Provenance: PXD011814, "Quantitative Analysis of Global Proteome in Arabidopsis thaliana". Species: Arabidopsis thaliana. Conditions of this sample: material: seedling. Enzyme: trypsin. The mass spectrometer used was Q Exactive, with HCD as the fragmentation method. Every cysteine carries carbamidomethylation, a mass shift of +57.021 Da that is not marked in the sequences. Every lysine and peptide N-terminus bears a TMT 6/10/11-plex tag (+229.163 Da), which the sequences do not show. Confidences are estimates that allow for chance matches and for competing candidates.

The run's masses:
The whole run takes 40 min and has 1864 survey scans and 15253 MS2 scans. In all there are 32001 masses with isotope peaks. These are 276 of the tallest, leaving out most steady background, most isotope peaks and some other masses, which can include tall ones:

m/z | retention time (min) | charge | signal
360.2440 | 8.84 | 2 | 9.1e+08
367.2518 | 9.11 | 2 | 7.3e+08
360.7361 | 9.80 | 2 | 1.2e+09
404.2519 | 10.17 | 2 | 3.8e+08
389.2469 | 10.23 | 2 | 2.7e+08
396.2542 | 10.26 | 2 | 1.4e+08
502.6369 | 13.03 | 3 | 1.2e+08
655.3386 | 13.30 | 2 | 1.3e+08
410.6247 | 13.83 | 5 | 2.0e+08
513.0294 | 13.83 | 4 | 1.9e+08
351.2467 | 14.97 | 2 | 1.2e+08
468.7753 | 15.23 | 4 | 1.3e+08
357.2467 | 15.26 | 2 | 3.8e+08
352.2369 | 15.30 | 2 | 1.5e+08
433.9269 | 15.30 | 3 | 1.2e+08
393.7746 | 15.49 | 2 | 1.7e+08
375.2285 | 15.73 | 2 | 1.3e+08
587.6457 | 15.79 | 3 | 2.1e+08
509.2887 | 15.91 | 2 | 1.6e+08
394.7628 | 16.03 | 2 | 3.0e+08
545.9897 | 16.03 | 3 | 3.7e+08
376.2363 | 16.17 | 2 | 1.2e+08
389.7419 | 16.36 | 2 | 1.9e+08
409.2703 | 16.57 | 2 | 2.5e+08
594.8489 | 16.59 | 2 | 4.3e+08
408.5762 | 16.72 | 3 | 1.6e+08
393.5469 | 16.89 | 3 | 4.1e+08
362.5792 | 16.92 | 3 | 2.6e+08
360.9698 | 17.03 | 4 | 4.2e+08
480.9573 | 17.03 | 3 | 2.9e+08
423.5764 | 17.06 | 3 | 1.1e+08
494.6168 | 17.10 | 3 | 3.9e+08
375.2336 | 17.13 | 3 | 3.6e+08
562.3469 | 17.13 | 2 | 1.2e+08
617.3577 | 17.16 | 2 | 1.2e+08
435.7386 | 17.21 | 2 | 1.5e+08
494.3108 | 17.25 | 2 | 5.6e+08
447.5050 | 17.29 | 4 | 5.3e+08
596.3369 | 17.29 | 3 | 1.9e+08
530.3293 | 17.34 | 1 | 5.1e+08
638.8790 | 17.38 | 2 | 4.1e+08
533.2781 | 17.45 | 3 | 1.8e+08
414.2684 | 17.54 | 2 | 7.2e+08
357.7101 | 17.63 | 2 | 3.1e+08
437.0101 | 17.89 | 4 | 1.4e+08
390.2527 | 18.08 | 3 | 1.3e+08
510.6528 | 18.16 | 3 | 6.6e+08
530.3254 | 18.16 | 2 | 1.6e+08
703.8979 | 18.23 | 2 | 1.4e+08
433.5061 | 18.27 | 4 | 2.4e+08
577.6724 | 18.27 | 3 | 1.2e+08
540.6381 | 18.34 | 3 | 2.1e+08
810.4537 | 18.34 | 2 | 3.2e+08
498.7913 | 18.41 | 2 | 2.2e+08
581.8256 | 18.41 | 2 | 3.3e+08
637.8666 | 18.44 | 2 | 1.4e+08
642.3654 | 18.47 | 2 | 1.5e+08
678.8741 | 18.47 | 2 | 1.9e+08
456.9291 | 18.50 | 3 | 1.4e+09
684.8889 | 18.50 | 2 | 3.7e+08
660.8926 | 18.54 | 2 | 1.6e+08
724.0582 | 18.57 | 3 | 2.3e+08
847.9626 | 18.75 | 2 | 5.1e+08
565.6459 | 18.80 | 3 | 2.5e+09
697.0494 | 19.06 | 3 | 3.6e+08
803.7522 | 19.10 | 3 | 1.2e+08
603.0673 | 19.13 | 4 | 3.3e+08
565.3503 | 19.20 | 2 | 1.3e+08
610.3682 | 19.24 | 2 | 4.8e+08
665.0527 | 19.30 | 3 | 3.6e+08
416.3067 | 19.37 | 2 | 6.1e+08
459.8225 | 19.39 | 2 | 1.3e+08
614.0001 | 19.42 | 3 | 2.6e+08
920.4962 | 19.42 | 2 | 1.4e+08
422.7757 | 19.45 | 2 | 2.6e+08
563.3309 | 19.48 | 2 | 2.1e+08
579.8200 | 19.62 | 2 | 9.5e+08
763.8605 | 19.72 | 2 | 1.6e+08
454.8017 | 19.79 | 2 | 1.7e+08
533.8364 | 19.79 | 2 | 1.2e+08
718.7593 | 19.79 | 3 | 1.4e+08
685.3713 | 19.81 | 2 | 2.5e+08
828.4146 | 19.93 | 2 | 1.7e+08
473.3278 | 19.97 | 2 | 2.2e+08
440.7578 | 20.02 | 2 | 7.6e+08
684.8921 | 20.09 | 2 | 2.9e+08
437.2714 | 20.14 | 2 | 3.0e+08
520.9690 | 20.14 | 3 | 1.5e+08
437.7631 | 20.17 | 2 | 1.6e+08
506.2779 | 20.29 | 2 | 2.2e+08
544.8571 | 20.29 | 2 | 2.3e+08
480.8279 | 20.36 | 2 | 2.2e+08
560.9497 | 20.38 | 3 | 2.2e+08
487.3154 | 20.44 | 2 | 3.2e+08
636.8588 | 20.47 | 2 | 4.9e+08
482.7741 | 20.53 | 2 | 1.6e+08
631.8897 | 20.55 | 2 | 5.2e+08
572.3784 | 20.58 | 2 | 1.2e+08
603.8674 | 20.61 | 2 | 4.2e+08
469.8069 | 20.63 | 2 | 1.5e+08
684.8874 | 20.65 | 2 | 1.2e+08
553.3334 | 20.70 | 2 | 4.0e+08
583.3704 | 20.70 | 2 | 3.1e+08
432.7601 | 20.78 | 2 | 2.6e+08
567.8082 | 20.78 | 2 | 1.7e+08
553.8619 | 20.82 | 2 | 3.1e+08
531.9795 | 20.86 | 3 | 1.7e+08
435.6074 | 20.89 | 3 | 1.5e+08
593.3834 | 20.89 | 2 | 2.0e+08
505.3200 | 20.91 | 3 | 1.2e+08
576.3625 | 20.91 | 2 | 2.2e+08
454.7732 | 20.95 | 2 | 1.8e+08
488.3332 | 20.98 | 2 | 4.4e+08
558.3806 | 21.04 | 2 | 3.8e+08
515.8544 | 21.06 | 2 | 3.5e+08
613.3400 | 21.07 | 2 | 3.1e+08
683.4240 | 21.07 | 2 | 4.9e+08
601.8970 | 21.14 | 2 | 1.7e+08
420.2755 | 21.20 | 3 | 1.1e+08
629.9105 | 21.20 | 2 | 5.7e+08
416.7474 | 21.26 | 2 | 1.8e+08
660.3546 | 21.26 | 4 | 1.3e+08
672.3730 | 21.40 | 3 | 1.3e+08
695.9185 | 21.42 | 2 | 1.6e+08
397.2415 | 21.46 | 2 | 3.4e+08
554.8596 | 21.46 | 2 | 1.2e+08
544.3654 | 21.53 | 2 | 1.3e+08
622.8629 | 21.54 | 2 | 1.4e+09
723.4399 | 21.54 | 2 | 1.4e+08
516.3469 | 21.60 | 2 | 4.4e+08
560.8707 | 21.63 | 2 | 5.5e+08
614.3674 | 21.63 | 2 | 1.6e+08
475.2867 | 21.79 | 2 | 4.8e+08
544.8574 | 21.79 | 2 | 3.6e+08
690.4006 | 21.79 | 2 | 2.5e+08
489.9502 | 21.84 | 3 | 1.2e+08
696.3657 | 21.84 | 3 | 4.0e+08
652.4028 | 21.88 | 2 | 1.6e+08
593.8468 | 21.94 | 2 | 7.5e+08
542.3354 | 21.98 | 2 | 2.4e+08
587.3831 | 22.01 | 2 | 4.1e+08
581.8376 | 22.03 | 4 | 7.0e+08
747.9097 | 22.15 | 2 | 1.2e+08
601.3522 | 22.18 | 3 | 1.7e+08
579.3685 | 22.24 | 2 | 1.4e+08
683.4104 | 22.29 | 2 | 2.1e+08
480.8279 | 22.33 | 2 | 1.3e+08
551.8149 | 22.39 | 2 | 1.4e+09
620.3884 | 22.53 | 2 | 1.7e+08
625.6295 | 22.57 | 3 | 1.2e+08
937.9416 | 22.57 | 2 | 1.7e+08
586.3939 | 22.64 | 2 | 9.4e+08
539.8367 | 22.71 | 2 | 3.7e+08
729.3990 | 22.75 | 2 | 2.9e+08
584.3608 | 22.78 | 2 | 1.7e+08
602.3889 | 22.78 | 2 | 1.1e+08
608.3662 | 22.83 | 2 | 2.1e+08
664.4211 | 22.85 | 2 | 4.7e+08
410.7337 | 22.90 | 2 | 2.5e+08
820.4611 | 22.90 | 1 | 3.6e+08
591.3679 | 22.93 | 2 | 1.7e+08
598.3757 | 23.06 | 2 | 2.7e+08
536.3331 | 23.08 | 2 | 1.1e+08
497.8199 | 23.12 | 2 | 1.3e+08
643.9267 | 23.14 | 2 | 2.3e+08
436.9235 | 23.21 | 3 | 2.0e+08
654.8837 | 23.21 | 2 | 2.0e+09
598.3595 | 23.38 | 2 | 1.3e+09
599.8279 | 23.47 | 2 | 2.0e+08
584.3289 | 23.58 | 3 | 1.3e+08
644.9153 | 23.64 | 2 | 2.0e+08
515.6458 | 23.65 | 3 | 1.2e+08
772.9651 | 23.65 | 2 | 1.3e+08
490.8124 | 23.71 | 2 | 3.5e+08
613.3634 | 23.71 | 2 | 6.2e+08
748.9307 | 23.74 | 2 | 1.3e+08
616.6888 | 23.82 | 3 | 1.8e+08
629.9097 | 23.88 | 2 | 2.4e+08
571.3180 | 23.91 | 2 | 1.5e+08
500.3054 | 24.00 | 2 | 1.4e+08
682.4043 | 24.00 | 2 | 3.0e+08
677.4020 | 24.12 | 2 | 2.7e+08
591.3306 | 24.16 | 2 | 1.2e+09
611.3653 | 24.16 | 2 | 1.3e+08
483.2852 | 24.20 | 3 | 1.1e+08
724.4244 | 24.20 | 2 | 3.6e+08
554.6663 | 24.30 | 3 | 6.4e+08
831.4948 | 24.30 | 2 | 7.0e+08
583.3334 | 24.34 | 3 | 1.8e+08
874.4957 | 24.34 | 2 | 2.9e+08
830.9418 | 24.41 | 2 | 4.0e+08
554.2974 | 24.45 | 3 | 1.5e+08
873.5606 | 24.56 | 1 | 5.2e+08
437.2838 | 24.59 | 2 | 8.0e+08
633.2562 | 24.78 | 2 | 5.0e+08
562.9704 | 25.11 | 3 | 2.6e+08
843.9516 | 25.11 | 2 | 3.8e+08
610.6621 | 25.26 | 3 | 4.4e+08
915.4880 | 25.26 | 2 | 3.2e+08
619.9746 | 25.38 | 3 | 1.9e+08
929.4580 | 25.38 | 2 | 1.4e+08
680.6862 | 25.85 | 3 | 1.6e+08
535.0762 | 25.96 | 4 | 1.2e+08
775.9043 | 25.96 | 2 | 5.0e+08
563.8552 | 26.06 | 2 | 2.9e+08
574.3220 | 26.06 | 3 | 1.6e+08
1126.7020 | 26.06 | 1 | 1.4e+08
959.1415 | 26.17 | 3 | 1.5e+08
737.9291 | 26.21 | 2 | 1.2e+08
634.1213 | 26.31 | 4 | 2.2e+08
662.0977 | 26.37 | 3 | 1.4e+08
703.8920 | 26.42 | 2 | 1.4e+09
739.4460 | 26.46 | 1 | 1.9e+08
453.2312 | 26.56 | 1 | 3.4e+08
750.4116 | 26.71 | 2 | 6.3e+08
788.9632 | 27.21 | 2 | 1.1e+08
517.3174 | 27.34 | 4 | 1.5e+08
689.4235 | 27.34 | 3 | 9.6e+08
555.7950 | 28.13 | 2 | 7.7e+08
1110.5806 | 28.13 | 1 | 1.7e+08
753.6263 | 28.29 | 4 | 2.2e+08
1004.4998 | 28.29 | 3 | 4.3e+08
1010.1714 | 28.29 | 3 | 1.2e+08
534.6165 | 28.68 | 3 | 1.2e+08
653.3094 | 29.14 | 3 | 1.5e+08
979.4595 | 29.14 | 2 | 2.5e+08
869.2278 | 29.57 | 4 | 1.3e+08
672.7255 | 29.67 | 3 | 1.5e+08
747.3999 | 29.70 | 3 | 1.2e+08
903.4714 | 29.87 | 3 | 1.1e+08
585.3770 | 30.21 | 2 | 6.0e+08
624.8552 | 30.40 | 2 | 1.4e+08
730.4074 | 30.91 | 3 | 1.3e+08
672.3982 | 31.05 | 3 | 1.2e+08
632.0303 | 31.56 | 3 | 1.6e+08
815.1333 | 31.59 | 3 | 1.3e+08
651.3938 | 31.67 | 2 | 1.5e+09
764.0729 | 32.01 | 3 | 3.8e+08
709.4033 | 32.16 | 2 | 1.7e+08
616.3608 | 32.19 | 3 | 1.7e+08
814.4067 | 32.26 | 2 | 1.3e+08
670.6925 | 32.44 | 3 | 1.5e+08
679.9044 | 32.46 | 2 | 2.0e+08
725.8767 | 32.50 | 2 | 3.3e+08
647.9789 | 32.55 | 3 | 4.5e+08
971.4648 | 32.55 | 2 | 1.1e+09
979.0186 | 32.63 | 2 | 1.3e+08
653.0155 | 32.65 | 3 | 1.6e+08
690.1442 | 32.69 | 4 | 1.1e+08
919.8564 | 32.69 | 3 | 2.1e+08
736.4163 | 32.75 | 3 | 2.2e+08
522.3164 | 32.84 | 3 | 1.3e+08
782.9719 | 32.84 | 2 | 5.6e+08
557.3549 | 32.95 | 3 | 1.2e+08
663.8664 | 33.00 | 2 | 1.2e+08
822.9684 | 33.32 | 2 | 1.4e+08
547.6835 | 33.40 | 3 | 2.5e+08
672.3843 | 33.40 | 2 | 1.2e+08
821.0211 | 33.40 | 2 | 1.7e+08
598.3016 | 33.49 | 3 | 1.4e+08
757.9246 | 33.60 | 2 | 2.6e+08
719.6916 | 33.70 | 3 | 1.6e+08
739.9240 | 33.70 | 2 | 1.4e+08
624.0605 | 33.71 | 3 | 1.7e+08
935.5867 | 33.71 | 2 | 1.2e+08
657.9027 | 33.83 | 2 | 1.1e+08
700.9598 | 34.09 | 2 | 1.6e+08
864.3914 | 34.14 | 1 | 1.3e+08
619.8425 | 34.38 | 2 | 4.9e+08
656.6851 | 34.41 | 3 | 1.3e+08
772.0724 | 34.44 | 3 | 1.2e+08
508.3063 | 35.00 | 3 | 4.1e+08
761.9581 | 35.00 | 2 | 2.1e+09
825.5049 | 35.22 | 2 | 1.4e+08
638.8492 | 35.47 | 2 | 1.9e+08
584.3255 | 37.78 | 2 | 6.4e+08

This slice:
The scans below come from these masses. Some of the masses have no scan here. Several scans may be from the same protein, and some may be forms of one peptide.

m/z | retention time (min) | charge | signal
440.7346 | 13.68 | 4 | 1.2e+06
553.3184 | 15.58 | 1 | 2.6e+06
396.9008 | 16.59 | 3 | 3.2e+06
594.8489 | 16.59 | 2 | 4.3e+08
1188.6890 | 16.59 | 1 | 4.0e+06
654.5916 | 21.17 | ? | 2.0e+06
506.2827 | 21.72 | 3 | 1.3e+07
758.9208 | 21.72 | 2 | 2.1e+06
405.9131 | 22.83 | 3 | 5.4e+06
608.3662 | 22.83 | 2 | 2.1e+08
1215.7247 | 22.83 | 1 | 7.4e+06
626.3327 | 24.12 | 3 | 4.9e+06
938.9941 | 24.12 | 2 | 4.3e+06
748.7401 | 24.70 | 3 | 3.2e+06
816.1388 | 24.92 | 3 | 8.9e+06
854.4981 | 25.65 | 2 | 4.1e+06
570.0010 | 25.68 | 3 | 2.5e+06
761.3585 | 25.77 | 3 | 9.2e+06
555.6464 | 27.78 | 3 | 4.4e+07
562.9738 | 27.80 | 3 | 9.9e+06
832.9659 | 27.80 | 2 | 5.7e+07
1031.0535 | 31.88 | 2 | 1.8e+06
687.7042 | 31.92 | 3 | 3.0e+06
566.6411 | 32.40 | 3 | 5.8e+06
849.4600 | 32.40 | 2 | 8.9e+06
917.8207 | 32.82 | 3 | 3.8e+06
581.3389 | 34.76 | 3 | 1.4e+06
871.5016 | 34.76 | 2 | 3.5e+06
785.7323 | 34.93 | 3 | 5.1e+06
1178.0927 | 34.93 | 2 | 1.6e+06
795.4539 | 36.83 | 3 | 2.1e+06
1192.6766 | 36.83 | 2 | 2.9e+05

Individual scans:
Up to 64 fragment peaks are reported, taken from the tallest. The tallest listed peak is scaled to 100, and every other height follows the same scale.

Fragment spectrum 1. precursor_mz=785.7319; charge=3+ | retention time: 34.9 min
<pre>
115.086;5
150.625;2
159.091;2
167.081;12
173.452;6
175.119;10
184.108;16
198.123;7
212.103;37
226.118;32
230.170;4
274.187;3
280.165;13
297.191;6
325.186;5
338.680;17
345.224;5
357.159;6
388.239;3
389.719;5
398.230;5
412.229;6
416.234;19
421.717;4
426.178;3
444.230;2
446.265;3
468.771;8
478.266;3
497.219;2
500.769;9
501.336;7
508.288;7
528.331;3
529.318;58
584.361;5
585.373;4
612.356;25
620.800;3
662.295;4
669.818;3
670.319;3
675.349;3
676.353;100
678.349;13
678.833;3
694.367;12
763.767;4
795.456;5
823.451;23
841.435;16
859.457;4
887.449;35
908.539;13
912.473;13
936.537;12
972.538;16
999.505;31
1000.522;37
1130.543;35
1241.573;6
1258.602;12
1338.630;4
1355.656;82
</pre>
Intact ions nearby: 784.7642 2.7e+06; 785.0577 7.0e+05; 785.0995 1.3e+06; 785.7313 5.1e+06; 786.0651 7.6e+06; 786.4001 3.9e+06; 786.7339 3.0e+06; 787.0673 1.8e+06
Assignments: 175.119 y1 +R; 274.187 y2 +V; 345.224 y3 +A; 508.288 y4 +Y; 694.367 y5 +W; 841.435 y6 +F; 912.473 y7 +A; 999.505 y8 +S; 1130.543 y9 +M; 1258.602 y10 +Q; 1355.656 y11 +P; 416.234 b2 +GE; 529.318 b3 +I; 676.353 b4 +M[+15.9949]; 887.449 b6 +PN; 1241.573 y10-NH3; 620.800 y10-H2O^2; 1338.630 y11-NH3; 669.818 y11-NH3^2; 612.356 b4-CH4SO; 823.451 b6-CH4SO; 936.537 b7-CH4SO; 388.239 a2; 859.457 a6; 184.108 internal PN-CO; 198.123 internal PQ-CO; 212.103 internal PN; 226.118 internal PQ; 325.186 internal PNI; 357.159 internal PQM; 497.219 internal FWY; 662.295 internal PQMSAF; 159.091 immonium W; 230.170 whole tag; 670.319 y11-NH3^2 13C
ID: GEIM[+15.9949]PNIPQMSAFWYAVR, 99%

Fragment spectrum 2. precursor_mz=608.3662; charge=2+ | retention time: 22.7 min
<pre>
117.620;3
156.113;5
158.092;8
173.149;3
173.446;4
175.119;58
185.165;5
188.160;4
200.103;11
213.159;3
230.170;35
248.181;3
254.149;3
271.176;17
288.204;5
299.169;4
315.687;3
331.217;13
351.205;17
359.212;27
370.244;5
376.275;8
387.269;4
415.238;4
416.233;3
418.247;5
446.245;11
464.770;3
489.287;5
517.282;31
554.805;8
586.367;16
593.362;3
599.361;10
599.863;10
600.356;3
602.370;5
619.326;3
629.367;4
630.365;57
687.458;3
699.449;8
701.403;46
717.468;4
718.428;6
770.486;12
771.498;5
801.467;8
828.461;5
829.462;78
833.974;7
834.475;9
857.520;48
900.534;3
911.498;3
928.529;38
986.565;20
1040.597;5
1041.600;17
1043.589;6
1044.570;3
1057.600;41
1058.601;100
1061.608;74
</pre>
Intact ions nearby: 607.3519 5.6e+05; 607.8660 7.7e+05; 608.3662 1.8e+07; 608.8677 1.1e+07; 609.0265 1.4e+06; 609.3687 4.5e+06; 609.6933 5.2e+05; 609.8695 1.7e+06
Assignments: 175.119 y1 +R; 288.204 y2 +I; 387.269 y3 +V; 586.367 y5 +AQ; 699.449 y6 +I; 770.486 y7 +A; 857.520 y8 +S; 359.212 b1 +E; 446.245 b2 +S; 517.282 b3 +A; 630.365 b4 +I; 701.403 b5 +A; 829.462 b6 +Q; 928.529 b7 +V; 158.092 y1-NH3; 271.176 y2-NH3; 370.244 y3-NH3; 911.498 b7-NH3; 331.217 a1; 418.247 a2; 489.287 a3; 602.370 a4; 801.467 a6; 900.534 a7; 599.361 p-H2O^2; 185.165 internal VI-CO; 200.103 internal AQ; 213.159 internal VI; 299.169 internal AQV; 230.170 whole tag; 599.863 p-H2O^2 13C
ID: ESAIAQVIR, 99%

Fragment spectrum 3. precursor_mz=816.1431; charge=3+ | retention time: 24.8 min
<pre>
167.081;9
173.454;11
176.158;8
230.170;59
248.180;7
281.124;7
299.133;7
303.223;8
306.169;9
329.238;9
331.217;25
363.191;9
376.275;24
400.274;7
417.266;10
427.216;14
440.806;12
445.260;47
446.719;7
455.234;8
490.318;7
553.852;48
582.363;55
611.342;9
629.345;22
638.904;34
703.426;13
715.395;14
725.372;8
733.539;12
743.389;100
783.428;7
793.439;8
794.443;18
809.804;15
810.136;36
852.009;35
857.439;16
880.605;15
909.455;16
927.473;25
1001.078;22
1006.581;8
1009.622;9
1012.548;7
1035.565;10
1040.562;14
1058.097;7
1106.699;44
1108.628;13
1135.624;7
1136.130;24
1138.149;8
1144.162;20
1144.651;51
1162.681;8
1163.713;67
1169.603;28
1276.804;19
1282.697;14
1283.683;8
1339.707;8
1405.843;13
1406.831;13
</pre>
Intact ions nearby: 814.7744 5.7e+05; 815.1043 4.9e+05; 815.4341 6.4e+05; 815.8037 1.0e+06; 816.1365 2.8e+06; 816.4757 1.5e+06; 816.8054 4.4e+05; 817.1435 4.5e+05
Assignments: 376.275 y1 +K; 733.539 y2 +K; 880.605 y3 +F; 440.806 y3^2; 1106.699 y5 +PE; 553.852 y5^2; 1163.713 y6 +G; 582.363 y6^2; 1276.804 y7 +L; 638.904 y7^2; 1405.843 y8 +E; 703.426 y8^2; 852.009 y11^2 +PSI; 1001.078 y14^2 +PSN; 1058.097 y15^2 +N; 331.217 b1 +T; 445.260 b2 +N; 629.345 b4 +PS; 743.389 b5 +N; 927.473 b7 +PS; 1040.562 b8 +I; 1169.603 b9 +E; 1339.707 b11 +LG; 1035.565 b15^2; 725.372 b5-H2O; 909.455 b7-H2O; 303.223 a1; 417.266 a2; 715.395 a5; 809.804 p-H2O^3; 810.136 p-NH3^3; 281.124 internal NPS-H2O; 299.133 internal NPS; 427.216 internal PSIE; 230.170 whole tag
ID: TNPSNPSIELGPEFKK at M+1, 90%

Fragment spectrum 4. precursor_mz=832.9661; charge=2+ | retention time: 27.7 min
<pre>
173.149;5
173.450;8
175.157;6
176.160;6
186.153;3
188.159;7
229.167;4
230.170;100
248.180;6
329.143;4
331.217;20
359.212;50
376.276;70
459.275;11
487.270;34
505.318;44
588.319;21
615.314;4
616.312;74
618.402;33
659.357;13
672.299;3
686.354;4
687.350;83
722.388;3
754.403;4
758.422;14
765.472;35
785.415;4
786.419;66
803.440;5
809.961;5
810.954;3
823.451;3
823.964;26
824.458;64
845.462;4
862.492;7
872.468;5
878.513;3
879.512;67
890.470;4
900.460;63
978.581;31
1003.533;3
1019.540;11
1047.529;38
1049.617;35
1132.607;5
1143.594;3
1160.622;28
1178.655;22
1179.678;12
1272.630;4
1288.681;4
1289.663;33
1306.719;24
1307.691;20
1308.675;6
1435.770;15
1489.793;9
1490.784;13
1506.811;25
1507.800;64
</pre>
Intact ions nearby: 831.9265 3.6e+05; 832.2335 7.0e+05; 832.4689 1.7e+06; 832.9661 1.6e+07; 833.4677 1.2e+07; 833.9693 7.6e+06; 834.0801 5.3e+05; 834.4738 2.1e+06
Assignments: 376.276 y1 +K; 505.318 y2 +E; 618.402 y3 +L; 765.472 y4 +F; 879.512 y5 +N; 978.581 y6 +V; 1049.617 y7 +A; 1178.655 y8 +E; 1306.719 y9 +Q; 359.212 b1 +E; 487.270 b2 +Q; 616.312 b3 +E; 687.350 b4 +A; 786.419 b5 +V; 900.460 b6 +N; 1047.529 b7 +F; 1160.622 b8 +L; 1289.663 b9 +E; 862.492 y5-NH3; 1143.594 b8-NH3; 1272.630 b9-NH3; 331.217 a1; 459.275 a2; 588.319 a3; 659.357 a4; 758.422 a5; 872.468 a6; 1019.540 a7; 823.964 p-H2O^2; 824.458 p-NH3^2; 329.143 internal QEA; 230.170 whole tag
ID: EQEAVNFLEK, 99%

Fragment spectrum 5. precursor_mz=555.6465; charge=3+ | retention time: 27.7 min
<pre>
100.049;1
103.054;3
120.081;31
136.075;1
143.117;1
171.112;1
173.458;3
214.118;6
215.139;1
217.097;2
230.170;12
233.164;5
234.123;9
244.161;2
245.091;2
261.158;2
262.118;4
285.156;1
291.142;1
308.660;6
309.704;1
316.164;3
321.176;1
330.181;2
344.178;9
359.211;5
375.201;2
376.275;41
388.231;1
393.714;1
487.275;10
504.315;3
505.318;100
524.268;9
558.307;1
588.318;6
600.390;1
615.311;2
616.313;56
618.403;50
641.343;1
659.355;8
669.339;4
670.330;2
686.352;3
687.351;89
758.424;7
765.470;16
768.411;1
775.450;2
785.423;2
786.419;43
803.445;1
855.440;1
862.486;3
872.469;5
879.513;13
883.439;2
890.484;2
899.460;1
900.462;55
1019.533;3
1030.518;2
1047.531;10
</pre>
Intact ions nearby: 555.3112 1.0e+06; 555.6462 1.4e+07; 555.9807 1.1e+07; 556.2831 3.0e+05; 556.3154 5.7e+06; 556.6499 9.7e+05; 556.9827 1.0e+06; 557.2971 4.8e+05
The same neutral mass as scan 4, at another charge and at about the same time. Recurring here: scan 4's b5, b6, b7, y1, y2, y3, y4 and y5.
Assignments: 376.275 y1 +K; 505.318 y2 +E; 618.403 y3 +L; 309.704 y3^2; 765.470 y4 +F; 879.513 y5 +N; 359.211 b1 +E; 487.275 b2 +Q; 616.313 b3 +E; 687.351 b4 +A; 786.419 b5 +V; 900.462 b6 +N; 1047.531 b7 +F; 600.390 y3-H2O; 862.486 y5-NH3; 669.339 b4-H2O; 670.330 b4-NH3; 768.411 b5-H2O; 883.439 b6-NH3; 588.318 a3; 659.355 a4; 758.424 a5; 872.469 a6; 1019.533 a7; 143.117 internal AV-CO; 171.112 internal AV; 214.118 internal VN; 233.164 internal FL-CO; 234.123 internal NF-CO; 261.158 internal FL; 262.118 internal NF; 285.156 internal AVN; 375.201 internal NFL; 120.081 immonium F; 230.170 whole tag
ID: EQEAVNFLEK, 99%

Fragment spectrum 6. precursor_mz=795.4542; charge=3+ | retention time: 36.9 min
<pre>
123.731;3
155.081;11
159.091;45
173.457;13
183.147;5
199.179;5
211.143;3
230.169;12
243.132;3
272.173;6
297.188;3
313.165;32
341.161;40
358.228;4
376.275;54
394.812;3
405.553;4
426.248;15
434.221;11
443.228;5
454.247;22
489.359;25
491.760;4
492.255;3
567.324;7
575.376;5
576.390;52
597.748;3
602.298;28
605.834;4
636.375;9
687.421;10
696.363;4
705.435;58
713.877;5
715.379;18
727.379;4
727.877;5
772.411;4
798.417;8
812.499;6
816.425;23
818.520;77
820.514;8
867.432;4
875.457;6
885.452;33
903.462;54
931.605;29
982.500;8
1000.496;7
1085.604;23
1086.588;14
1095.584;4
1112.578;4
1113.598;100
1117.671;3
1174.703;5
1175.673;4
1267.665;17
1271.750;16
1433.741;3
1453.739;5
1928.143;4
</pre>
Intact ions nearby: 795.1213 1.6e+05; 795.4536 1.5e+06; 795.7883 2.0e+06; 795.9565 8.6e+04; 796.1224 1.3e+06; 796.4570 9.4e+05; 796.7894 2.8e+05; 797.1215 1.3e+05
Assignments: 376.275 y1 +K; 489.359 y2 +L; 576.390 y3 +S; 705.435 y4 +E; 818.520 y5 +I; 931.605 y6 +I; 1117.671 y7 +W; 1174.703 y8 +G; 1271.750 y9 +P; 636.375 y9^2; 358.228 b1 +Q; 602.298 b3 +ED; 715.379 b4 +L; 816.425 b5 +T; 903.462 b6 +S; 1000.496 b7 +P; 1113.598 b8 +L; 1267.665 b10 +PG; 1453.739 b11 +W; 687.421 y4-H2O; 798.417 b5-H2O; 885.452 b6-H2O; 982.500 b7-H2O; 1095.584 b8-H2O; 1085.604 a8; 155.081 internal PG; 183.147 internal PL-CO; 211.143 internal PL; 243.132 internal IE; 341.161 internal PGW; 454.247 internal LPGW; 567.324 internal PGWII; 159.091 immonium W; 230.169 whole tag
ID: QEDLTSPLPGWIIESLK, 99%

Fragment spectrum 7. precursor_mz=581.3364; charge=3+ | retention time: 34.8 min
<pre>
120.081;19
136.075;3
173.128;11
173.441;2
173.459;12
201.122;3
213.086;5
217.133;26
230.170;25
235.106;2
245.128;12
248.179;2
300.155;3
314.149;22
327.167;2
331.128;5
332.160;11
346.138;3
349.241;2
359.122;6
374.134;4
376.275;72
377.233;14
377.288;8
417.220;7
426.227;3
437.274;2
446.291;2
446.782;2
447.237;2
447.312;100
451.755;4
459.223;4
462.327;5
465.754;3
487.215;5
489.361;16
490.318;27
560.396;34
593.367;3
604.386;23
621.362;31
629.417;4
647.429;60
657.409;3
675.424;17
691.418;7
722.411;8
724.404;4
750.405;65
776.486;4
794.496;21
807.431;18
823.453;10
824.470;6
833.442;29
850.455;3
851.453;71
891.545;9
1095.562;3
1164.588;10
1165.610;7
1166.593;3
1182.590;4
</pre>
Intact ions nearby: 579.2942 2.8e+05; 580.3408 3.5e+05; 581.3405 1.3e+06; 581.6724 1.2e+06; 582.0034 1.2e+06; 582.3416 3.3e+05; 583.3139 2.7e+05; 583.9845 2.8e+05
Assignments: 376.275 y1 +K; 447.312 y2 +A; 560.396 y3 +L; 647.429 y4 +S; 794.496 y5 +F; 891.545 y6 +P; 490.318 b2 +FI; 621.362 b3 +M; 750.405 b4 +E; 851.453 b5 +T; 1095.562 b7 +PF; 629.417 y4-H2O; 776.486 y5-H2O; 437.274 y6-H2O^2; 833.442 b5-H2O; 1164.588 b8-H2O; 349.241 a1; 462.327 a2; 593.367 a3; 722.411 a4; 823.453 a5; 173.128 internal SL-CO; 201.122 internal SL; 217.133 internal PF-CO; 235.106 internal FS; 245.128 internal PF; 314.149 internal PFS-H2O; 332.160 internal PFS; 120.081 immonium F; 230.170 whole tag
ID: FIMETPFSLAK, 99%

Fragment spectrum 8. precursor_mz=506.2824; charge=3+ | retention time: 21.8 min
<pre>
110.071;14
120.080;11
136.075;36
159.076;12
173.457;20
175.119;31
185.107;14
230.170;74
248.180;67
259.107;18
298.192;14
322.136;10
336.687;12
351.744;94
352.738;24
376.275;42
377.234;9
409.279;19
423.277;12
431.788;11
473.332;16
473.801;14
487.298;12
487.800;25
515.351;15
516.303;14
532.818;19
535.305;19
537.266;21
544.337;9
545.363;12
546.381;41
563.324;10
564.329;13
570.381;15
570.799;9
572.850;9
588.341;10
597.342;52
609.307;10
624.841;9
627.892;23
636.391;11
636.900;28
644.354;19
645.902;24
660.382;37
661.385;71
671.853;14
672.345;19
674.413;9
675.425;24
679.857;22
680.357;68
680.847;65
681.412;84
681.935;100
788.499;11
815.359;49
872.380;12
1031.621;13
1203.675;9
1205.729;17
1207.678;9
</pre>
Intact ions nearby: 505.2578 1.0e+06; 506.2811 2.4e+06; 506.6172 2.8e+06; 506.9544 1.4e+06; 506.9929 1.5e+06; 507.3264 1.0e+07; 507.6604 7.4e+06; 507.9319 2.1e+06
Assignments: 175.119 y1 +R; 351.744 y4^2 +GLK; 570.799 y7^2 +CYD; 377.234 b1 +F; 537.266 b2 +C; 815.359 b4 +YD; 872.380 b5 +G; 671.853 b7^2 +LK; 515.351 y2-NH3; 672.345 a3; 120.080 immonium F; 136.075 immonium Y; 230.170 whole tag
ID: FCYDGLKR, 90%

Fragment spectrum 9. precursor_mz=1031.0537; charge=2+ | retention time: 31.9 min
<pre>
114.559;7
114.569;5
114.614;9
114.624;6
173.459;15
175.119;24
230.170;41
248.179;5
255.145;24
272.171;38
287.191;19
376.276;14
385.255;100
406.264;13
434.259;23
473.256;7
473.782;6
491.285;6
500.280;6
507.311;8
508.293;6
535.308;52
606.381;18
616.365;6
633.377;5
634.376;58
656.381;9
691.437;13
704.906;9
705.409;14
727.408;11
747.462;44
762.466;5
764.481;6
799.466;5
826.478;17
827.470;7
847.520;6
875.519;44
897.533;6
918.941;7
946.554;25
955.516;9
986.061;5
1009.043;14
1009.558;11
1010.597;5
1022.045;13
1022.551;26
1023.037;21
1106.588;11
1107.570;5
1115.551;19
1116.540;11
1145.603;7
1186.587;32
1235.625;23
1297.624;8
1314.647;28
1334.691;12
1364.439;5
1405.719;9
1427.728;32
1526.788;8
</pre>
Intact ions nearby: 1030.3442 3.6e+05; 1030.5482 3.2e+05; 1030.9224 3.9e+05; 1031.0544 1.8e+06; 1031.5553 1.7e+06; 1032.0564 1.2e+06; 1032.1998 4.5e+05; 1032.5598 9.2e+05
Assignments: 175.119 y1 +R; 272.171 y2 +P; 385.255 y3 +I; 500.280 y4 +D; 727.408 y7 +AGV; 826.478 y8 +V; 955.516 y9 +E; 1115.551 y10 +C; 1186.587 y11 +A; 1314.647 y12 +Q; 1427.728 y13 +L; 1526.788 y14 +V; 287.191 b1 +G; 434.259 b2 +F; 535.308 b3 +T; 634.376 b4 +V; 747.462 b5 +L; 875.519 b6 +Q; 946.554 b7 +A; 1106.588 b8 +C; 1235.625 b9 +E; 1334.691 b10 +V; 1405.719 b11 +A; 255.145 y2-NH3; 1297.624 y12-NH3; 616.365 b4-H2O; 406.264 a2; 507.311 a3; 606.381 a4; 847.520 a6; 1022.045 p-H2O^2; 1022.551 p-NH3^2; 230.170 whole tag
ID: GFTVLQACEVAGVDIPR, 99%

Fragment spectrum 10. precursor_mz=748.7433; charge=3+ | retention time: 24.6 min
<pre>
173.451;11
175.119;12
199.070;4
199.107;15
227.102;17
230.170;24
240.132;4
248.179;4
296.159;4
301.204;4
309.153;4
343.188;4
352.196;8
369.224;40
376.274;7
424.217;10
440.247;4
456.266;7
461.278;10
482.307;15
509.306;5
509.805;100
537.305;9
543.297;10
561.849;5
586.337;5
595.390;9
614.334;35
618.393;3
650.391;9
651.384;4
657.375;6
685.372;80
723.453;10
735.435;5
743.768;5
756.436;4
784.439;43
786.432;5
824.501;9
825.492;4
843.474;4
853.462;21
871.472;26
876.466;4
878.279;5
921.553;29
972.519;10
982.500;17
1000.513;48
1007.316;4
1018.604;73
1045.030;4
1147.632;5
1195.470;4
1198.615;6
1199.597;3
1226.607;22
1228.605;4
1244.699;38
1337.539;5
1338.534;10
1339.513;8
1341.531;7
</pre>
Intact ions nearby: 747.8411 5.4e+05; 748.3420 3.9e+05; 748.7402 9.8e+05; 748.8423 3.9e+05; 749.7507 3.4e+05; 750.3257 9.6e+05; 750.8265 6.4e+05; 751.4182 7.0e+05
Assignments: 175.119 y1 +R; 369.224 y3 +PP; 482.307 y4 +L; 595.390 y5 +I; 723.453 y6 +Q; 824.501 y7 +T; 921.553 y8 +P; 461.278 y8^2; 1018.604 y9 +P; 509.805 y9^2; 1244.699 y11 +PE; 456.266 b2 +PE; 543.297 b3 +S; 614.334 b4 +A; 685.372 b5 +A; 784.439 b6 +V; 871.472 b7 +S; 1000.513 b8 +E; 1226.607 b10 +PE; 352.196 y3-NH3; 853.462 b7-H2O; 982.500 b8-H2O; 586.337 a4; 657.375 a5; 843.474 a7; 972.519 a8; 1198.615 a10; 199.107 internal PT; 227.102 internal EP; 296.159 internal PPT; 424.217 internal PPTQ; 440.247 internal PTQI; 537.305 internal PPTQI; 650.391 internal PPTQIL; 230.170 whole tag
ID: PESAAVSEPEPPTQILPPR, 99%

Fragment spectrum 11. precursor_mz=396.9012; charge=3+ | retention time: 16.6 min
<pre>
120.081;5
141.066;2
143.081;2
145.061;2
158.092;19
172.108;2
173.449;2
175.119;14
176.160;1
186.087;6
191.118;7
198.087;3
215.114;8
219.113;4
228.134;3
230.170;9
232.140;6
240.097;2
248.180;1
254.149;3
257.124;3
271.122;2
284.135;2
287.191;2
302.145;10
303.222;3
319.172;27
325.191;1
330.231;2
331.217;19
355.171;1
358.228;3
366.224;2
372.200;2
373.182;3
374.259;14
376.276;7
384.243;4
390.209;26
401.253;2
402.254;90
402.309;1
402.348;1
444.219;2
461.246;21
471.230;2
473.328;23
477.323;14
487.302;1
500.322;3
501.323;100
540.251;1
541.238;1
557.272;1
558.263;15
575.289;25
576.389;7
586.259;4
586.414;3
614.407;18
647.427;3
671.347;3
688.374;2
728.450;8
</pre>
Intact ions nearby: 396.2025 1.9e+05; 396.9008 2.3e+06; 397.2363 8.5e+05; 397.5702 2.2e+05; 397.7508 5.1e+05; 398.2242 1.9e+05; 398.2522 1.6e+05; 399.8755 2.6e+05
Assignments: 175.119 y1 +R; 232.140 y2 +G; 319.172 y3 +S; 390.209 y4 +A; 461.246 y5 +A; 575.289 y6 +N; 688.374 y7 +I; 331.217 b1 +T; 402.254 b2 +A; 501.323 b3 +V; 614.407 b4 +I; 728.450 b5 +N; 158.092 y1-NH3; 215.114 y2-NH3; 302.145 y3-NH3; 372.200 y4-H2O; 373.182 y4-NH3; 444.219 y5-NH3; 558.263 y6-NH3; 671.347 y7-NH3; 384.243 b2-H2O; 303.222 a1; 374.259 a2; 473.328 a3; 586.414 a4; 143.081 internal AA; 145.061 internal SG; 186.087 internal NA; 228.134 internal IN; 257.124 internal NAA; 230.170 whole tag
ID: TAVINAASGR, 99%

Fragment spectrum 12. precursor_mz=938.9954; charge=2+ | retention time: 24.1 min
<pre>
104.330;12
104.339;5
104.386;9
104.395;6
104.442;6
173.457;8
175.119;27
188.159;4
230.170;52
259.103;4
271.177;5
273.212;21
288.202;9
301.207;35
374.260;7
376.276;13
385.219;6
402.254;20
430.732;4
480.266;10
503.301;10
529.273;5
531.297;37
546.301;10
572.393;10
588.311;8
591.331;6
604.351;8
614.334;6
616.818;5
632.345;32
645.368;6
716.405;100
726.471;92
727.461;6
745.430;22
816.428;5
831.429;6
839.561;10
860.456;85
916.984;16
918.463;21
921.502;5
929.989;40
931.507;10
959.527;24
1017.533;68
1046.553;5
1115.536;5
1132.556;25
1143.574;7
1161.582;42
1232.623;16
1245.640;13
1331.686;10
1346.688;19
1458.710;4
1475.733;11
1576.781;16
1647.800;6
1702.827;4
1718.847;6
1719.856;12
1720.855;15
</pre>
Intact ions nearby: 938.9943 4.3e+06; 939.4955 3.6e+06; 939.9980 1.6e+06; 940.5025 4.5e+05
Assignments: 175.119 y1 +R; 288.202 y2 +I; 546.301 y5 +GSN; 645.368 y6 +V; 716.405 y7 +A; 831.429 y8 +D; 918.463 y9 +S; 1017.533 y10 +V; 1132.556 y11 +D; 1245.640 y12 +I; 1346.688 y13 +T; 1576.781 y15 +TE; 301.207 b1 +A; 402.254 b2 +T; 531.297 b3 +E; 632.345 b4 +T; 745.430 b5 +I; 860.456 b6 +D; 959.527 b7 +V; 1046.553 b8 +S; 1161.582 b9 +D; 1232.623 b10 +A; 1331.686 b11 +V; 1475.733 b13 +GS; 271.177 y2-NH3; 385.219 y3-NH3; 529.273 y5-NH3; 1115.536 y11-NH3; 1458.710 y14-NH3; 614.334 b4-H2O; 1143.574 b9-H2O; 273.212 a1; 374.260 a2; 503.301 a3; 604.351 a4; 929.989 p-H2O^2; 259.103 internal GSN; 230.170 whole tag
ID: ATETIDVSDAVGSNIR, 99%

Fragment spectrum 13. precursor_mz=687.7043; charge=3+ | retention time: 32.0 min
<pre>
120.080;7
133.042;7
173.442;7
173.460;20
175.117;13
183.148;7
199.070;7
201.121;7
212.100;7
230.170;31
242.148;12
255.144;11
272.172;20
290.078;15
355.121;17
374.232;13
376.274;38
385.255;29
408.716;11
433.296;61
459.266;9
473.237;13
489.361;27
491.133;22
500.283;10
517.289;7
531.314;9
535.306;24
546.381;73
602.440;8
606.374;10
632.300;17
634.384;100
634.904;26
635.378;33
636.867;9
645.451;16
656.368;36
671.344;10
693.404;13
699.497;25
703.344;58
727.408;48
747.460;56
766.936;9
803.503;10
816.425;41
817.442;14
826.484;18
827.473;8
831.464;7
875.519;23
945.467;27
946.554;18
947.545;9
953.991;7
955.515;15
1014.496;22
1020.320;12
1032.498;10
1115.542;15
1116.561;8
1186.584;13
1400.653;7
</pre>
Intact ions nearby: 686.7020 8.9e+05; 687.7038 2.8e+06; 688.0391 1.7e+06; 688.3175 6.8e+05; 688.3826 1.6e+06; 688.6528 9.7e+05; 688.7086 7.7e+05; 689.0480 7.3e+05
Same neutral mass as scan 9, in a different charge state and at about the same time. The peaks in common include scan 9's y2, y3, y4, y7, y8, y9, y10 and y11.
Assignments: 175.117 y1 +R; 272.172 y2 +P; 385.255 y3 +I; 500.283 y4 +D; 656.368 y6 +GV; 727.408 y7 +A; 826.484 y8 +V; 955.515 y9 +E; 1115.542 y10 +C; 1186.584 y11 +A; 535.306 b3 +GFT; 634.384 b4 +V; 747.460 b5 +L; 875.519 b6 +Q; 946.554 b7 +A; 255.144 y2-NH3; 517.289 b3-H2O; 120.080 immonium F; 133.042 immonium C(cam); 230.170 whole tag
ID: GFTVLQACEVAGVDIPR, 99%

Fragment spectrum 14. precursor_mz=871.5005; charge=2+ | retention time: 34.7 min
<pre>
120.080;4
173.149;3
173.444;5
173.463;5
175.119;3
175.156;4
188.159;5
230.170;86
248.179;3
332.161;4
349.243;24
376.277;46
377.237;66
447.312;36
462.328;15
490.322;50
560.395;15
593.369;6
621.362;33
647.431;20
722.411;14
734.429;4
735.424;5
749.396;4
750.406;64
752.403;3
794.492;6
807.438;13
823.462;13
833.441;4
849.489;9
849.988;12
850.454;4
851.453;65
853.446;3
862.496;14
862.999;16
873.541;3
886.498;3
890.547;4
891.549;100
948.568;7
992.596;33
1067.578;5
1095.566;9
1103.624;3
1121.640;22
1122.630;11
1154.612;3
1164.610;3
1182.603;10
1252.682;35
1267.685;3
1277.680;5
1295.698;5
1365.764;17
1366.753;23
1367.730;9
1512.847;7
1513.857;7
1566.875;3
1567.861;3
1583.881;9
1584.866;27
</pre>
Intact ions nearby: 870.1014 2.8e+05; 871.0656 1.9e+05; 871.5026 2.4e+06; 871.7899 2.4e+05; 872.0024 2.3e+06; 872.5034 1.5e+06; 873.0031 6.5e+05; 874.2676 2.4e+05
Same neutral mass as scan 7, at another charge and at about the same time. The peaks in common include scan 7's b5, b7, y1, y2, y3, y4, y5 and y6.
Assignments: 376.277 y1 +K; 447.312 y2 +A; 560.395 y3 +L; 647.431 y4 +S; 794.492 y5 +F; 891.549 y6 +P; 992.596 y7 +T; 1121.640 y8 +E; 1252.682 y9 +M; 1365.764 y10 +I; 377.237 b1 +F; 490.322 b2 +I; 621.362 b3 +M; 750.406 b4 +E; 851.453 b5 +T; 1095.566 b7 +PF; 1182.603 b8 +S; 1295.698 b9 +L; 873.541 y6-H2O; 1103.624 y8-H2O; 833.441 b5-H2O; 1277.680 b9-H2O; 349.243 a1; 462.328 a2; 593.369 a3; 722.411 a4; 823.462 a5; 1067.578 a7; 1154.612 a8; 1267.685 a9; 862.496 p-H2O^2; 332.161 internal PFS; 120.080 immonium F; 230.170 whole tag; 862.999 p-H2O^2 13C
ID: FIMETPFSLAK, 99%

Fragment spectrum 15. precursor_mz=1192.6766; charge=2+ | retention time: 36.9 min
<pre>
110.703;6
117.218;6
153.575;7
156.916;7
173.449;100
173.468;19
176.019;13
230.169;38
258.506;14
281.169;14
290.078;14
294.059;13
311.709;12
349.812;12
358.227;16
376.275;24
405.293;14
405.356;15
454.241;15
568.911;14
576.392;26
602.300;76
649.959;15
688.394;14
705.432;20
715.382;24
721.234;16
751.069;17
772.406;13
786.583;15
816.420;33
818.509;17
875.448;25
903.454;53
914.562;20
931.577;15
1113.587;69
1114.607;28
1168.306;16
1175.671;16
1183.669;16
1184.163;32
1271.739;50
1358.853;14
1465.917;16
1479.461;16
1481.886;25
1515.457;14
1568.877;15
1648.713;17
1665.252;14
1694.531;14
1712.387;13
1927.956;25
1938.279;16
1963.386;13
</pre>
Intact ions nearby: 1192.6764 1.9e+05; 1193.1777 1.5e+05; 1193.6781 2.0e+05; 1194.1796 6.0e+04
Same neutral mass as scan 6, in a different charge state and at about the same time. Recurring here: that scan's b5, b6, b8, y1, y3, y4, y5 and y9.
Assignments: 376.275 y1 +K; 576.392 y3 +SL; 705.432 y4 +E; 818.509 y5 +I; 1271.739 y9; 1481.886 y11 +PL; 358.227 b1 +Q; 602.300 b3 +ED; 715.382 b4 +L; 816.420 b5 +T; 903.454 b6 +S; 1113.587 b8 +PL; 914.562 y6-NH3; 1183.669 p-H2O^2; 1184.163 p-NH3^2; 454.241 internal LPGW; 230.169 whole tag
ID: QEDLTSPLPGWIIESLK, 99%

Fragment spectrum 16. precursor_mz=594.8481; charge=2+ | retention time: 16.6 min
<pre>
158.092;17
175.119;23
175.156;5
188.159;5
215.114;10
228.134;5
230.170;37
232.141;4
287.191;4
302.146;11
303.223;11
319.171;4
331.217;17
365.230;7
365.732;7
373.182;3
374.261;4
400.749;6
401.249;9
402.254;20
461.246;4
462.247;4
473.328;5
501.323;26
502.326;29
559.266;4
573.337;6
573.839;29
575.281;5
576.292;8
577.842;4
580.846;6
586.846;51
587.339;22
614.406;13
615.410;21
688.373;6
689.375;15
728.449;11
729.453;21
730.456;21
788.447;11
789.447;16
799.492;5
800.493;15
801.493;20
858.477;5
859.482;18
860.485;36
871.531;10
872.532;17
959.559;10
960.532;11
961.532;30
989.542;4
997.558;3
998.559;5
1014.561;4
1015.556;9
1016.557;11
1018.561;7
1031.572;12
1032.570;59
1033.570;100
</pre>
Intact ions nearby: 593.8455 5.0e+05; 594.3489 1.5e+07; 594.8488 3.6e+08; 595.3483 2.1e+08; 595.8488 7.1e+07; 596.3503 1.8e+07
Same neutral mass as scan 11, in a different charge state and at about the same time. The peaks in common include scan 11's b3, b4, b5, y1, y2, y3, y5 and y7.
Assignments: 175.119 y1 +R; 232.141 y2 +G; 319.171 y3 +S; 461.246 y5 +AA; 688.373 y7 +IN; 858.477 y9 +AV; 331.217 b1 +T; 402.254 b2 +A; 501.323 b3 +V; 614.406 b4 +I; 728.449 b5 +N; 799.492 b6 +A; 158.092 y1-NH3; 215.114 y2-NH3; 302.146 y3-NH3; 373.182 y4-NH3; 997.558 b9-NH3; 303.223 a1; 374.261 a2; 473.328 a3; 230.170 whole tag
ID: TAVINAASGR, 99%

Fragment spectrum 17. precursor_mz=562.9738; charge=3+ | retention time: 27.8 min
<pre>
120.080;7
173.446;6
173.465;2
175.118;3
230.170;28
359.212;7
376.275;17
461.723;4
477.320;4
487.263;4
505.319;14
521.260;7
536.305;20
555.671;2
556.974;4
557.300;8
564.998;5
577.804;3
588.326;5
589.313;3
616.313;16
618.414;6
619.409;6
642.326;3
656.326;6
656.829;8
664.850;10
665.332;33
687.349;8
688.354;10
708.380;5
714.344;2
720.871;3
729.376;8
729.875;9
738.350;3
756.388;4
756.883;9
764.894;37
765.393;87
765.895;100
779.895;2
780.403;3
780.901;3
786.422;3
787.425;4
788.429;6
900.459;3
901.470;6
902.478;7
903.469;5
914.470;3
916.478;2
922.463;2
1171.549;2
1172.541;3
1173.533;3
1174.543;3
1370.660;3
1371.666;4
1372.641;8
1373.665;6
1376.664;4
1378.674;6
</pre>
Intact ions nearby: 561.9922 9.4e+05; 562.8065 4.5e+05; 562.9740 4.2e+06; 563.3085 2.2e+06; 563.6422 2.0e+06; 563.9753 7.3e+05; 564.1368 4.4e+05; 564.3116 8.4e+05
Assignments: -
ID: no reliable match

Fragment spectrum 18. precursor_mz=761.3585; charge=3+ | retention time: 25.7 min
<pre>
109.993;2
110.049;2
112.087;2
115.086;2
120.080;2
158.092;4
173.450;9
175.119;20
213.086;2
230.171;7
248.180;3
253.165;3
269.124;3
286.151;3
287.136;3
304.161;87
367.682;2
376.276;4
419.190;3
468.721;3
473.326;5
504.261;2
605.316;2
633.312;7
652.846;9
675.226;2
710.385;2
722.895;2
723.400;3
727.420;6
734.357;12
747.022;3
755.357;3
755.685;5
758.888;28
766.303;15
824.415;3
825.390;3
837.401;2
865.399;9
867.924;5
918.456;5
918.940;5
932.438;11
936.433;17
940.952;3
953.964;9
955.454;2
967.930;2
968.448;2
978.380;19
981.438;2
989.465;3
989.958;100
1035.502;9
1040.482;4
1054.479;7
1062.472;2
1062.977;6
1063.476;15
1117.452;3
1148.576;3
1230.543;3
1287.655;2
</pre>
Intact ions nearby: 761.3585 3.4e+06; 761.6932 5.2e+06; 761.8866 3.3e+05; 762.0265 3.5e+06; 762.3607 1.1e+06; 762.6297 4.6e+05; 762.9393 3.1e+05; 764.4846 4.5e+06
Assignments: 175.119 y1 +R; 304.161 y2 +E; 419.190 y3 +D; 766.303 y6 +MSE; 978.380 y8 +PD; 825.390 y14^2; 504.261 b2 +Q[-17.0265]Y; 633.312 b3 +E; 734.357 b4 +T; 865.399 b5 +M; 936.433 b6 +A; 1035.502 b7 +V; 1148.576 b8 +L; 652.846 b9^2 +R; 758.888 b11^2 +PD; 824.415 b12^2 +M; 867.924 b13^2 +S; 932.438 b14^2 +E; 989.958 b15^2 +D; 1054.479 b16^2 +E; 158.092 y1-NH3; 286.151 y2-H2O; 287.136 y2-NH3; 1117.452 y9-NH3; 1230.543 y10-NH3; 1287.655 b9-NH3; 981.438 b15-NH3^2; 605.316 a3; 837.401 a5; 755.357 p-H2O^3; 755.685 p-NH3^3; 213.086 internal PD; 675.226 internal PDMSED; 112.087 immonium R-NH3; 230.171 whole tag
ID: Q[-17.0265]YETMAVLRPDMSEDER, 75%

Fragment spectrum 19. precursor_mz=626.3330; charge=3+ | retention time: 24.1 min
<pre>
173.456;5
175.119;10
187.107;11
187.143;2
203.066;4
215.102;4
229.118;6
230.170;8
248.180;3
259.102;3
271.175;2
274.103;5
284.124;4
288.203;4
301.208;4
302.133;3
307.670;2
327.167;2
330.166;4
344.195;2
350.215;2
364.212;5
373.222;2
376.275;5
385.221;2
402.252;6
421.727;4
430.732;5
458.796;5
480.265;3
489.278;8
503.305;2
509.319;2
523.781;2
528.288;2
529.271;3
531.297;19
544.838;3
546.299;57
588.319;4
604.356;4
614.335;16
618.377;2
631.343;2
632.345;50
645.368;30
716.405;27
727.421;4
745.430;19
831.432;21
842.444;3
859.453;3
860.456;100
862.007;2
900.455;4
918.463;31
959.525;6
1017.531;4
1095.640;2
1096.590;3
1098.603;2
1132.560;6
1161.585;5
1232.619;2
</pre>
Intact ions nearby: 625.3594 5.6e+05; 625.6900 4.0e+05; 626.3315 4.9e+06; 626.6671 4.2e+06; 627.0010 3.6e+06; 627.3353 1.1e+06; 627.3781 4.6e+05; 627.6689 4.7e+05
Same neutral mass as scan 12, in a different charge state and at about the same time. Recurring here: scan 12's y2, y5, y6, y7, y8, y9, y10 and y11.
Assignments: 175.119 y1 +R; 288.203 y2 +I; 489.278 y4 +SN; 546.299 y5 +G; 645.368 y6 +V; 716.405 y7 +A; 831.432 y8 +D; 918.463 y9 +S; 1017.531 y10 +V; 1132.560 y11 +D; 301.208 b1 +A; 402.252 b2 +T; 531.297 b3 +E; 632.345 b4 +T; 745.430 b5 +I; 860.456 b6 +D; 959.525 b7 +V; 1161.585 b9 +SD; 1232.619 b10 +A; 271.175 y2-NH3; 385.221 y3-NH3; 528.288 y5-H2O; 529.271 y5-NH3; 900.455 y9-H2O; 614.335 b4-H2O; 727.421 b5-H2O; 842.444 b6-H2O; 503.305 a3; 187.107 internal VS; 203.066 internal SD; 215.102 internal DV; 229.118 internal ID; 259.102 internal GSN; 274.103 internal SDA; 284.124 internal DVS-H2O; 302.133 internal DVS; 330.166 internal TID; 230.170 whole tag
ID: ATETIDVSDAVGSNIR, 99%

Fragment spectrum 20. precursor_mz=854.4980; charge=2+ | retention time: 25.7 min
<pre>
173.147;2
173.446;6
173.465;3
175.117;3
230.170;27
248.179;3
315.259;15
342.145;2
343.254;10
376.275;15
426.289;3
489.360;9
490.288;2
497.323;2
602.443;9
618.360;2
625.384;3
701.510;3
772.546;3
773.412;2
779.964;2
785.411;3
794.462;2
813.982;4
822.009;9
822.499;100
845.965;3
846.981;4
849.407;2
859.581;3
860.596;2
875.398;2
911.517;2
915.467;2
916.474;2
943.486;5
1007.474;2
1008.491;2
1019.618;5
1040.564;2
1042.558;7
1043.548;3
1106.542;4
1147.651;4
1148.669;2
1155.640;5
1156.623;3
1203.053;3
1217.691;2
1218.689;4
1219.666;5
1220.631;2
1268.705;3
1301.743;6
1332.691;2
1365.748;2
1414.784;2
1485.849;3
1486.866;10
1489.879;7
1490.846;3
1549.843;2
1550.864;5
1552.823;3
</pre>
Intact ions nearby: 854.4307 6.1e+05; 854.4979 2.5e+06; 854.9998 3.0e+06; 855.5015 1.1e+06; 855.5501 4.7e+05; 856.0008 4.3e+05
Assignments: 376.275 y1 +K; 489.360 y2 +L; 602.443 y3 +L; 701.510 y4 +V; 772.546 y5 +A; 859.581 y6 +S; 1019.618 y7 +C; 1147.651 y8 +Q; 1218.689 y9 +A; 1365.748 y10 +M[+15.9949]; 343.254 b1 +I; 490.288 b2 +M[+15.9949]; 849.407 b5 +AQC; 1007.474 b7 +SA; 1106.542 b8 +V; 1301.743 y10-CH4SO; 426.289 b2-CH4SO; 625.384 b4-CH4SO; 785.411 b5-CH4SO; 943.486 b7-CH4SO; 1042.558 b8-CH4SO; 1155.640 b9-CH4SO; 315.259 a1; 822.499 p-CH4SO^2; 230.170 whole tag
ID: IM[+15.9949]AQCSAVLLK, 99%

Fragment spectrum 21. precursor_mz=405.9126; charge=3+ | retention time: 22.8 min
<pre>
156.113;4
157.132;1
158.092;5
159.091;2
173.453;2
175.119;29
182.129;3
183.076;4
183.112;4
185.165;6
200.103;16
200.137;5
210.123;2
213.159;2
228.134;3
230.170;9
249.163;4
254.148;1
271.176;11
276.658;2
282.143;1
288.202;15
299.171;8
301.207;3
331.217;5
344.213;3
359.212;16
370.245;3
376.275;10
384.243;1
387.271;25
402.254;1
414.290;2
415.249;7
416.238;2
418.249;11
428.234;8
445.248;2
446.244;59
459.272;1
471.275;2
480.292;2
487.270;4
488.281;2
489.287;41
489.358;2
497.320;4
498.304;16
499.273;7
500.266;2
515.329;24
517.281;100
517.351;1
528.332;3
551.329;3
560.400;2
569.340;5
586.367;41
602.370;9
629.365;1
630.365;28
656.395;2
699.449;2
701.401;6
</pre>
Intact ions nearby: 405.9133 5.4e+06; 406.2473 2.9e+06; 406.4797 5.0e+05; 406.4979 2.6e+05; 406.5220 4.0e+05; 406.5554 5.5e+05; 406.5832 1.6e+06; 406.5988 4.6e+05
Same neutral mass as scan 2, at another charge and at about the same time. Shared peaks include that scan's b3, b4, b5, y1, y2, y3, y5 and y6.
Assignments: 175.119 y1 +R; 288.202 y2 +I; 387.271 y3 +V; 515.329 y4 +Q; 586.367 y5 +A; 699.449 y6 +I; 359.212 b1 +E; 446.244 b2 +S; 517.281 b3 +A; 630.365 b4 +I; 701.401 b5 +A; 158.092 y1-NH3; 271.176 y2-NH3; 370.245 y3-NH3; 497.320 y4-H2O; 498.304 y4-NH3; 569.340 y5-NH3; 428.234 b2-H2O; 499.273 b3-H2O; 331.217 a1; 418.249 a2; 489.287 a3; 602.370 a4; 185.165 internal VI-CO; 200.103 internal AQ; 200.137 internal QV-CO; 213.159 internal VI; 228.134 internal QV; 299.171 internal AQV; 230.170 whole tag
ID: ESAIAQVIR, 99%

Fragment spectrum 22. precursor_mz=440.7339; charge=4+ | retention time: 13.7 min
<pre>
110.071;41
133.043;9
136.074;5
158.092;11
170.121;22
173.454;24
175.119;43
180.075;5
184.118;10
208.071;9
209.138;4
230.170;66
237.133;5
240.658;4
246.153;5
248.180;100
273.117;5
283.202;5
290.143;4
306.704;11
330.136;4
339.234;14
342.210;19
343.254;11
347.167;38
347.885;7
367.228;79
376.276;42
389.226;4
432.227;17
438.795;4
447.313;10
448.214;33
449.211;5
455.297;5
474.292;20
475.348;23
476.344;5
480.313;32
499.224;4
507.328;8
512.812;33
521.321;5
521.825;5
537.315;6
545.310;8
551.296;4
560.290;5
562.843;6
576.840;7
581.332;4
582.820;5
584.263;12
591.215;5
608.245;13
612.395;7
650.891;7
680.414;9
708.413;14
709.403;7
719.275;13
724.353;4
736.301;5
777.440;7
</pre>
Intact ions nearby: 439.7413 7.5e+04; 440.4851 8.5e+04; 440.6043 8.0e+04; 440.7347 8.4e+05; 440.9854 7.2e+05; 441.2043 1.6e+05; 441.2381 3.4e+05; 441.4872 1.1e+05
Assignments: -
ID: none found

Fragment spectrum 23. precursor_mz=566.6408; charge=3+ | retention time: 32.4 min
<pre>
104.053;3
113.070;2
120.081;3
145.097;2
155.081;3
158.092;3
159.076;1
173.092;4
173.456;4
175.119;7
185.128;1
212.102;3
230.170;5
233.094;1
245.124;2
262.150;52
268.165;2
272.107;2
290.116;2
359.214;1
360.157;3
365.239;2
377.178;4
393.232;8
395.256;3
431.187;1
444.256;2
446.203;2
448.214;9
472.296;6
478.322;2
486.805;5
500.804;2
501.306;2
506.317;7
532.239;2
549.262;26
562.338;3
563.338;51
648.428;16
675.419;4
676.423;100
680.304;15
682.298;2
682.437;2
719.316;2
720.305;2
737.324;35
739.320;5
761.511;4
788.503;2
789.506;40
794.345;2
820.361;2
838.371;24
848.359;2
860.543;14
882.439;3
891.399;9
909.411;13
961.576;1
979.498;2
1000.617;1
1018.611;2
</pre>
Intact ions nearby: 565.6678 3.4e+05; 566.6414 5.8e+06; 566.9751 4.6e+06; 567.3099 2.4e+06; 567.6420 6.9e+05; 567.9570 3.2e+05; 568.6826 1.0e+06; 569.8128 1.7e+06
Assignments: 175.119 y1 +R; 262.150 y2 +S; 377.178 y3 +D; 448.214 y4 +A; 549.262 y5 +T; 680.304 y6 +M; 737.324 y7 +G; 838.371 y8 +T; 909.411 y9 +A; 393.232 b1 +Y; 506.317 b2 +L; 563.338 b3 +G; 676.423 b4 +L; 789.506 b5 +L; 860.543 b6 +A; 1018.611 b8 +TG; 158.092 y1-NH3; 245.124 y2-NH3; 431.187 y4-NH3; 532.239 y5-NH3; 719.316 y7-H2O; 820.361 y8-H2O; 891.399 y9-H2O; 446.203 y9-H2O^2; 365.239 a1; 478.322 a2; 648.428 a4; 761.511 a5; 145.097 internal AT-CO; 155.081 internal AT-H2O; 159.076 internal TG; 173.092 internal AT; 185.128 internal LA; 233.094 internal MT; 272.107 internal TGM-H2O; 290.116 internal TGM; 104.053 immonium M; 230.170 whole tag
ID: YLGLLATGMTADSR, 99%

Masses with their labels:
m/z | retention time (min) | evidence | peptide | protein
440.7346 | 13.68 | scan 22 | no label | -
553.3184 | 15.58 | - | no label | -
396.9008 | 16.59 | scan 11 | TAVINAASGR | malE
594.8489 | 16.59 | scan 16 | TAVINAASGR | malE
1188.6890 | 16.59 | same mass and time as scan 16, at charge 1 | TAVINAASGR | malE
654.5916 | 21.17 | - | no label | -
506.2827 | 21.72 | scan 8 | FCYDGLKR | EMB1467
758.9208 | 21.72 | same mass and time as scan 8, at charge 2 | FCYDGLKR | EMB1467
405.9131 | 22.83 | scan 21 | ESAIAQVIR | ATHA2-1
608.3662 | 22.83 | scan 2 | ESAIAQVIR | ATHA2-1
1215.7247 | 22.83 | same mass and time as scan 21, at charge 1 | ESAIAQVIR | ATHA2-1
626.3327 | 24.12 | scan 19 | ATETIDVSDAVGSNIR | EMB1467
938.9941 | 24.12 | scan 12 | ATETIDVSDAVGSNIR | EMB1467
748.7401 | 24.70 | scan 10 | PESAAVSEPEPPTQILPPR | EMB1467
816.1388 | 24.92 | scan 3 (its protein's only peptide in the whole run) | TNPSNPSIELGPEFKK at M+1 | UGP2 (rests on one peptide)
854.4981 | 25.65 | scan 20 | IM[+15.9949]AQCSAVLLK | EMB1467
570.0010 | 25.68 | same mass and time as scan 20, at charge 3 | IM[+15.9949]AQCSAVLLK | EMB1467
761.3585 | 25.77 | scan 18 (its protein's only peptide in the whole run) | Q[-17.0265]YETMAVLRPDMSEDER (uncertain) | RPS6, if the peptide is right (rests on one peptide)
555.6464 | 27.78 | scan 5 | EQEAVNFLEK | PAA2 (or a close relative)
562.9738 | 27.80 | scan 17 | no label | -
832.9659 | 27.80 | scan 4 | EQEAVNFLEK | PAA2 (or a close relative)
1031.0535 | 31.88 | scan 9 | GFTVLQACEVAGVDIPR | EMB1467
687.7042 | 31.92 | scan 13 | GFTVLQACEVAGVDIPR | EMB1467
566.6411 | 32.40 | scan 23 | YLGLLATGMTADSR | PAA2
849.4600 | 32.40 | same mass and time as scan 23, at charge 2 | YLGLLATGMTADSR | PAA2
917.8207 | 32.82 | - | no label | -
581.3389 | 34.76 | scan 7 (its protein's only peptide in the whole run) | FIMETPFSLAK | GLCNAC1PUT1 (rests on one peptide)
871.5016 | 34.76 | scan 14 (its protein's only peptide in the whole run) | FIMETPFSLAK | GLCNAC1PUT1 (rests on one peptide)
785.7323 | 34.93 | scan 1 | GEIM[+15.9949]PNIPQMSAFWYAVR | malE
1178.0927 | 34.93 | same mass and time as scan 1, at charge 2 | GEIM[+15.9949]PNIPQMSAFWYAVR | malE
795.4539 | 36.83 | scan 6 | QEDLTSPLPGWIIESLK | ATHA2-1
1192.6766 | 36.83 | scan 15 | QEDLTSPLPGWIIESLK | ATHA2-1

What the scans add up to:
- Scans 1, 11 and 16: 2 peptides of Maltose/maltodextrin-binding periplasmic protein (malE, P0AEX9, Escherichia coli). These scans cover residues 353-380 of its 396 residues.
- Scans 2, 6, 15 and 21: 2 peptides of F17A17.37 protein (ATHA2-1, Q9SFB1). These scans cover residues 221-237 and 263-271 of its 365 residues.
- Scans 4, 5 and 23: 2 peptides of Proteasome subunit alpha type-6-B (PAA2, O81147). These scans cover residues 75-88 and 172-181 of its 246 residues. 1 of the peptides could also come from a close relative.
- Scans 8, 9, 10, 12, 13, 19 and 20: 5 peptides of NADH dehydrogenase [ubiquinone] iron-sulfur protein 1, mitochondrial (EMB1467, Q9FGI6). These scans cover residues 39-57, 88-104, 289-304, 334-341 and 734-744 of its 748 residues.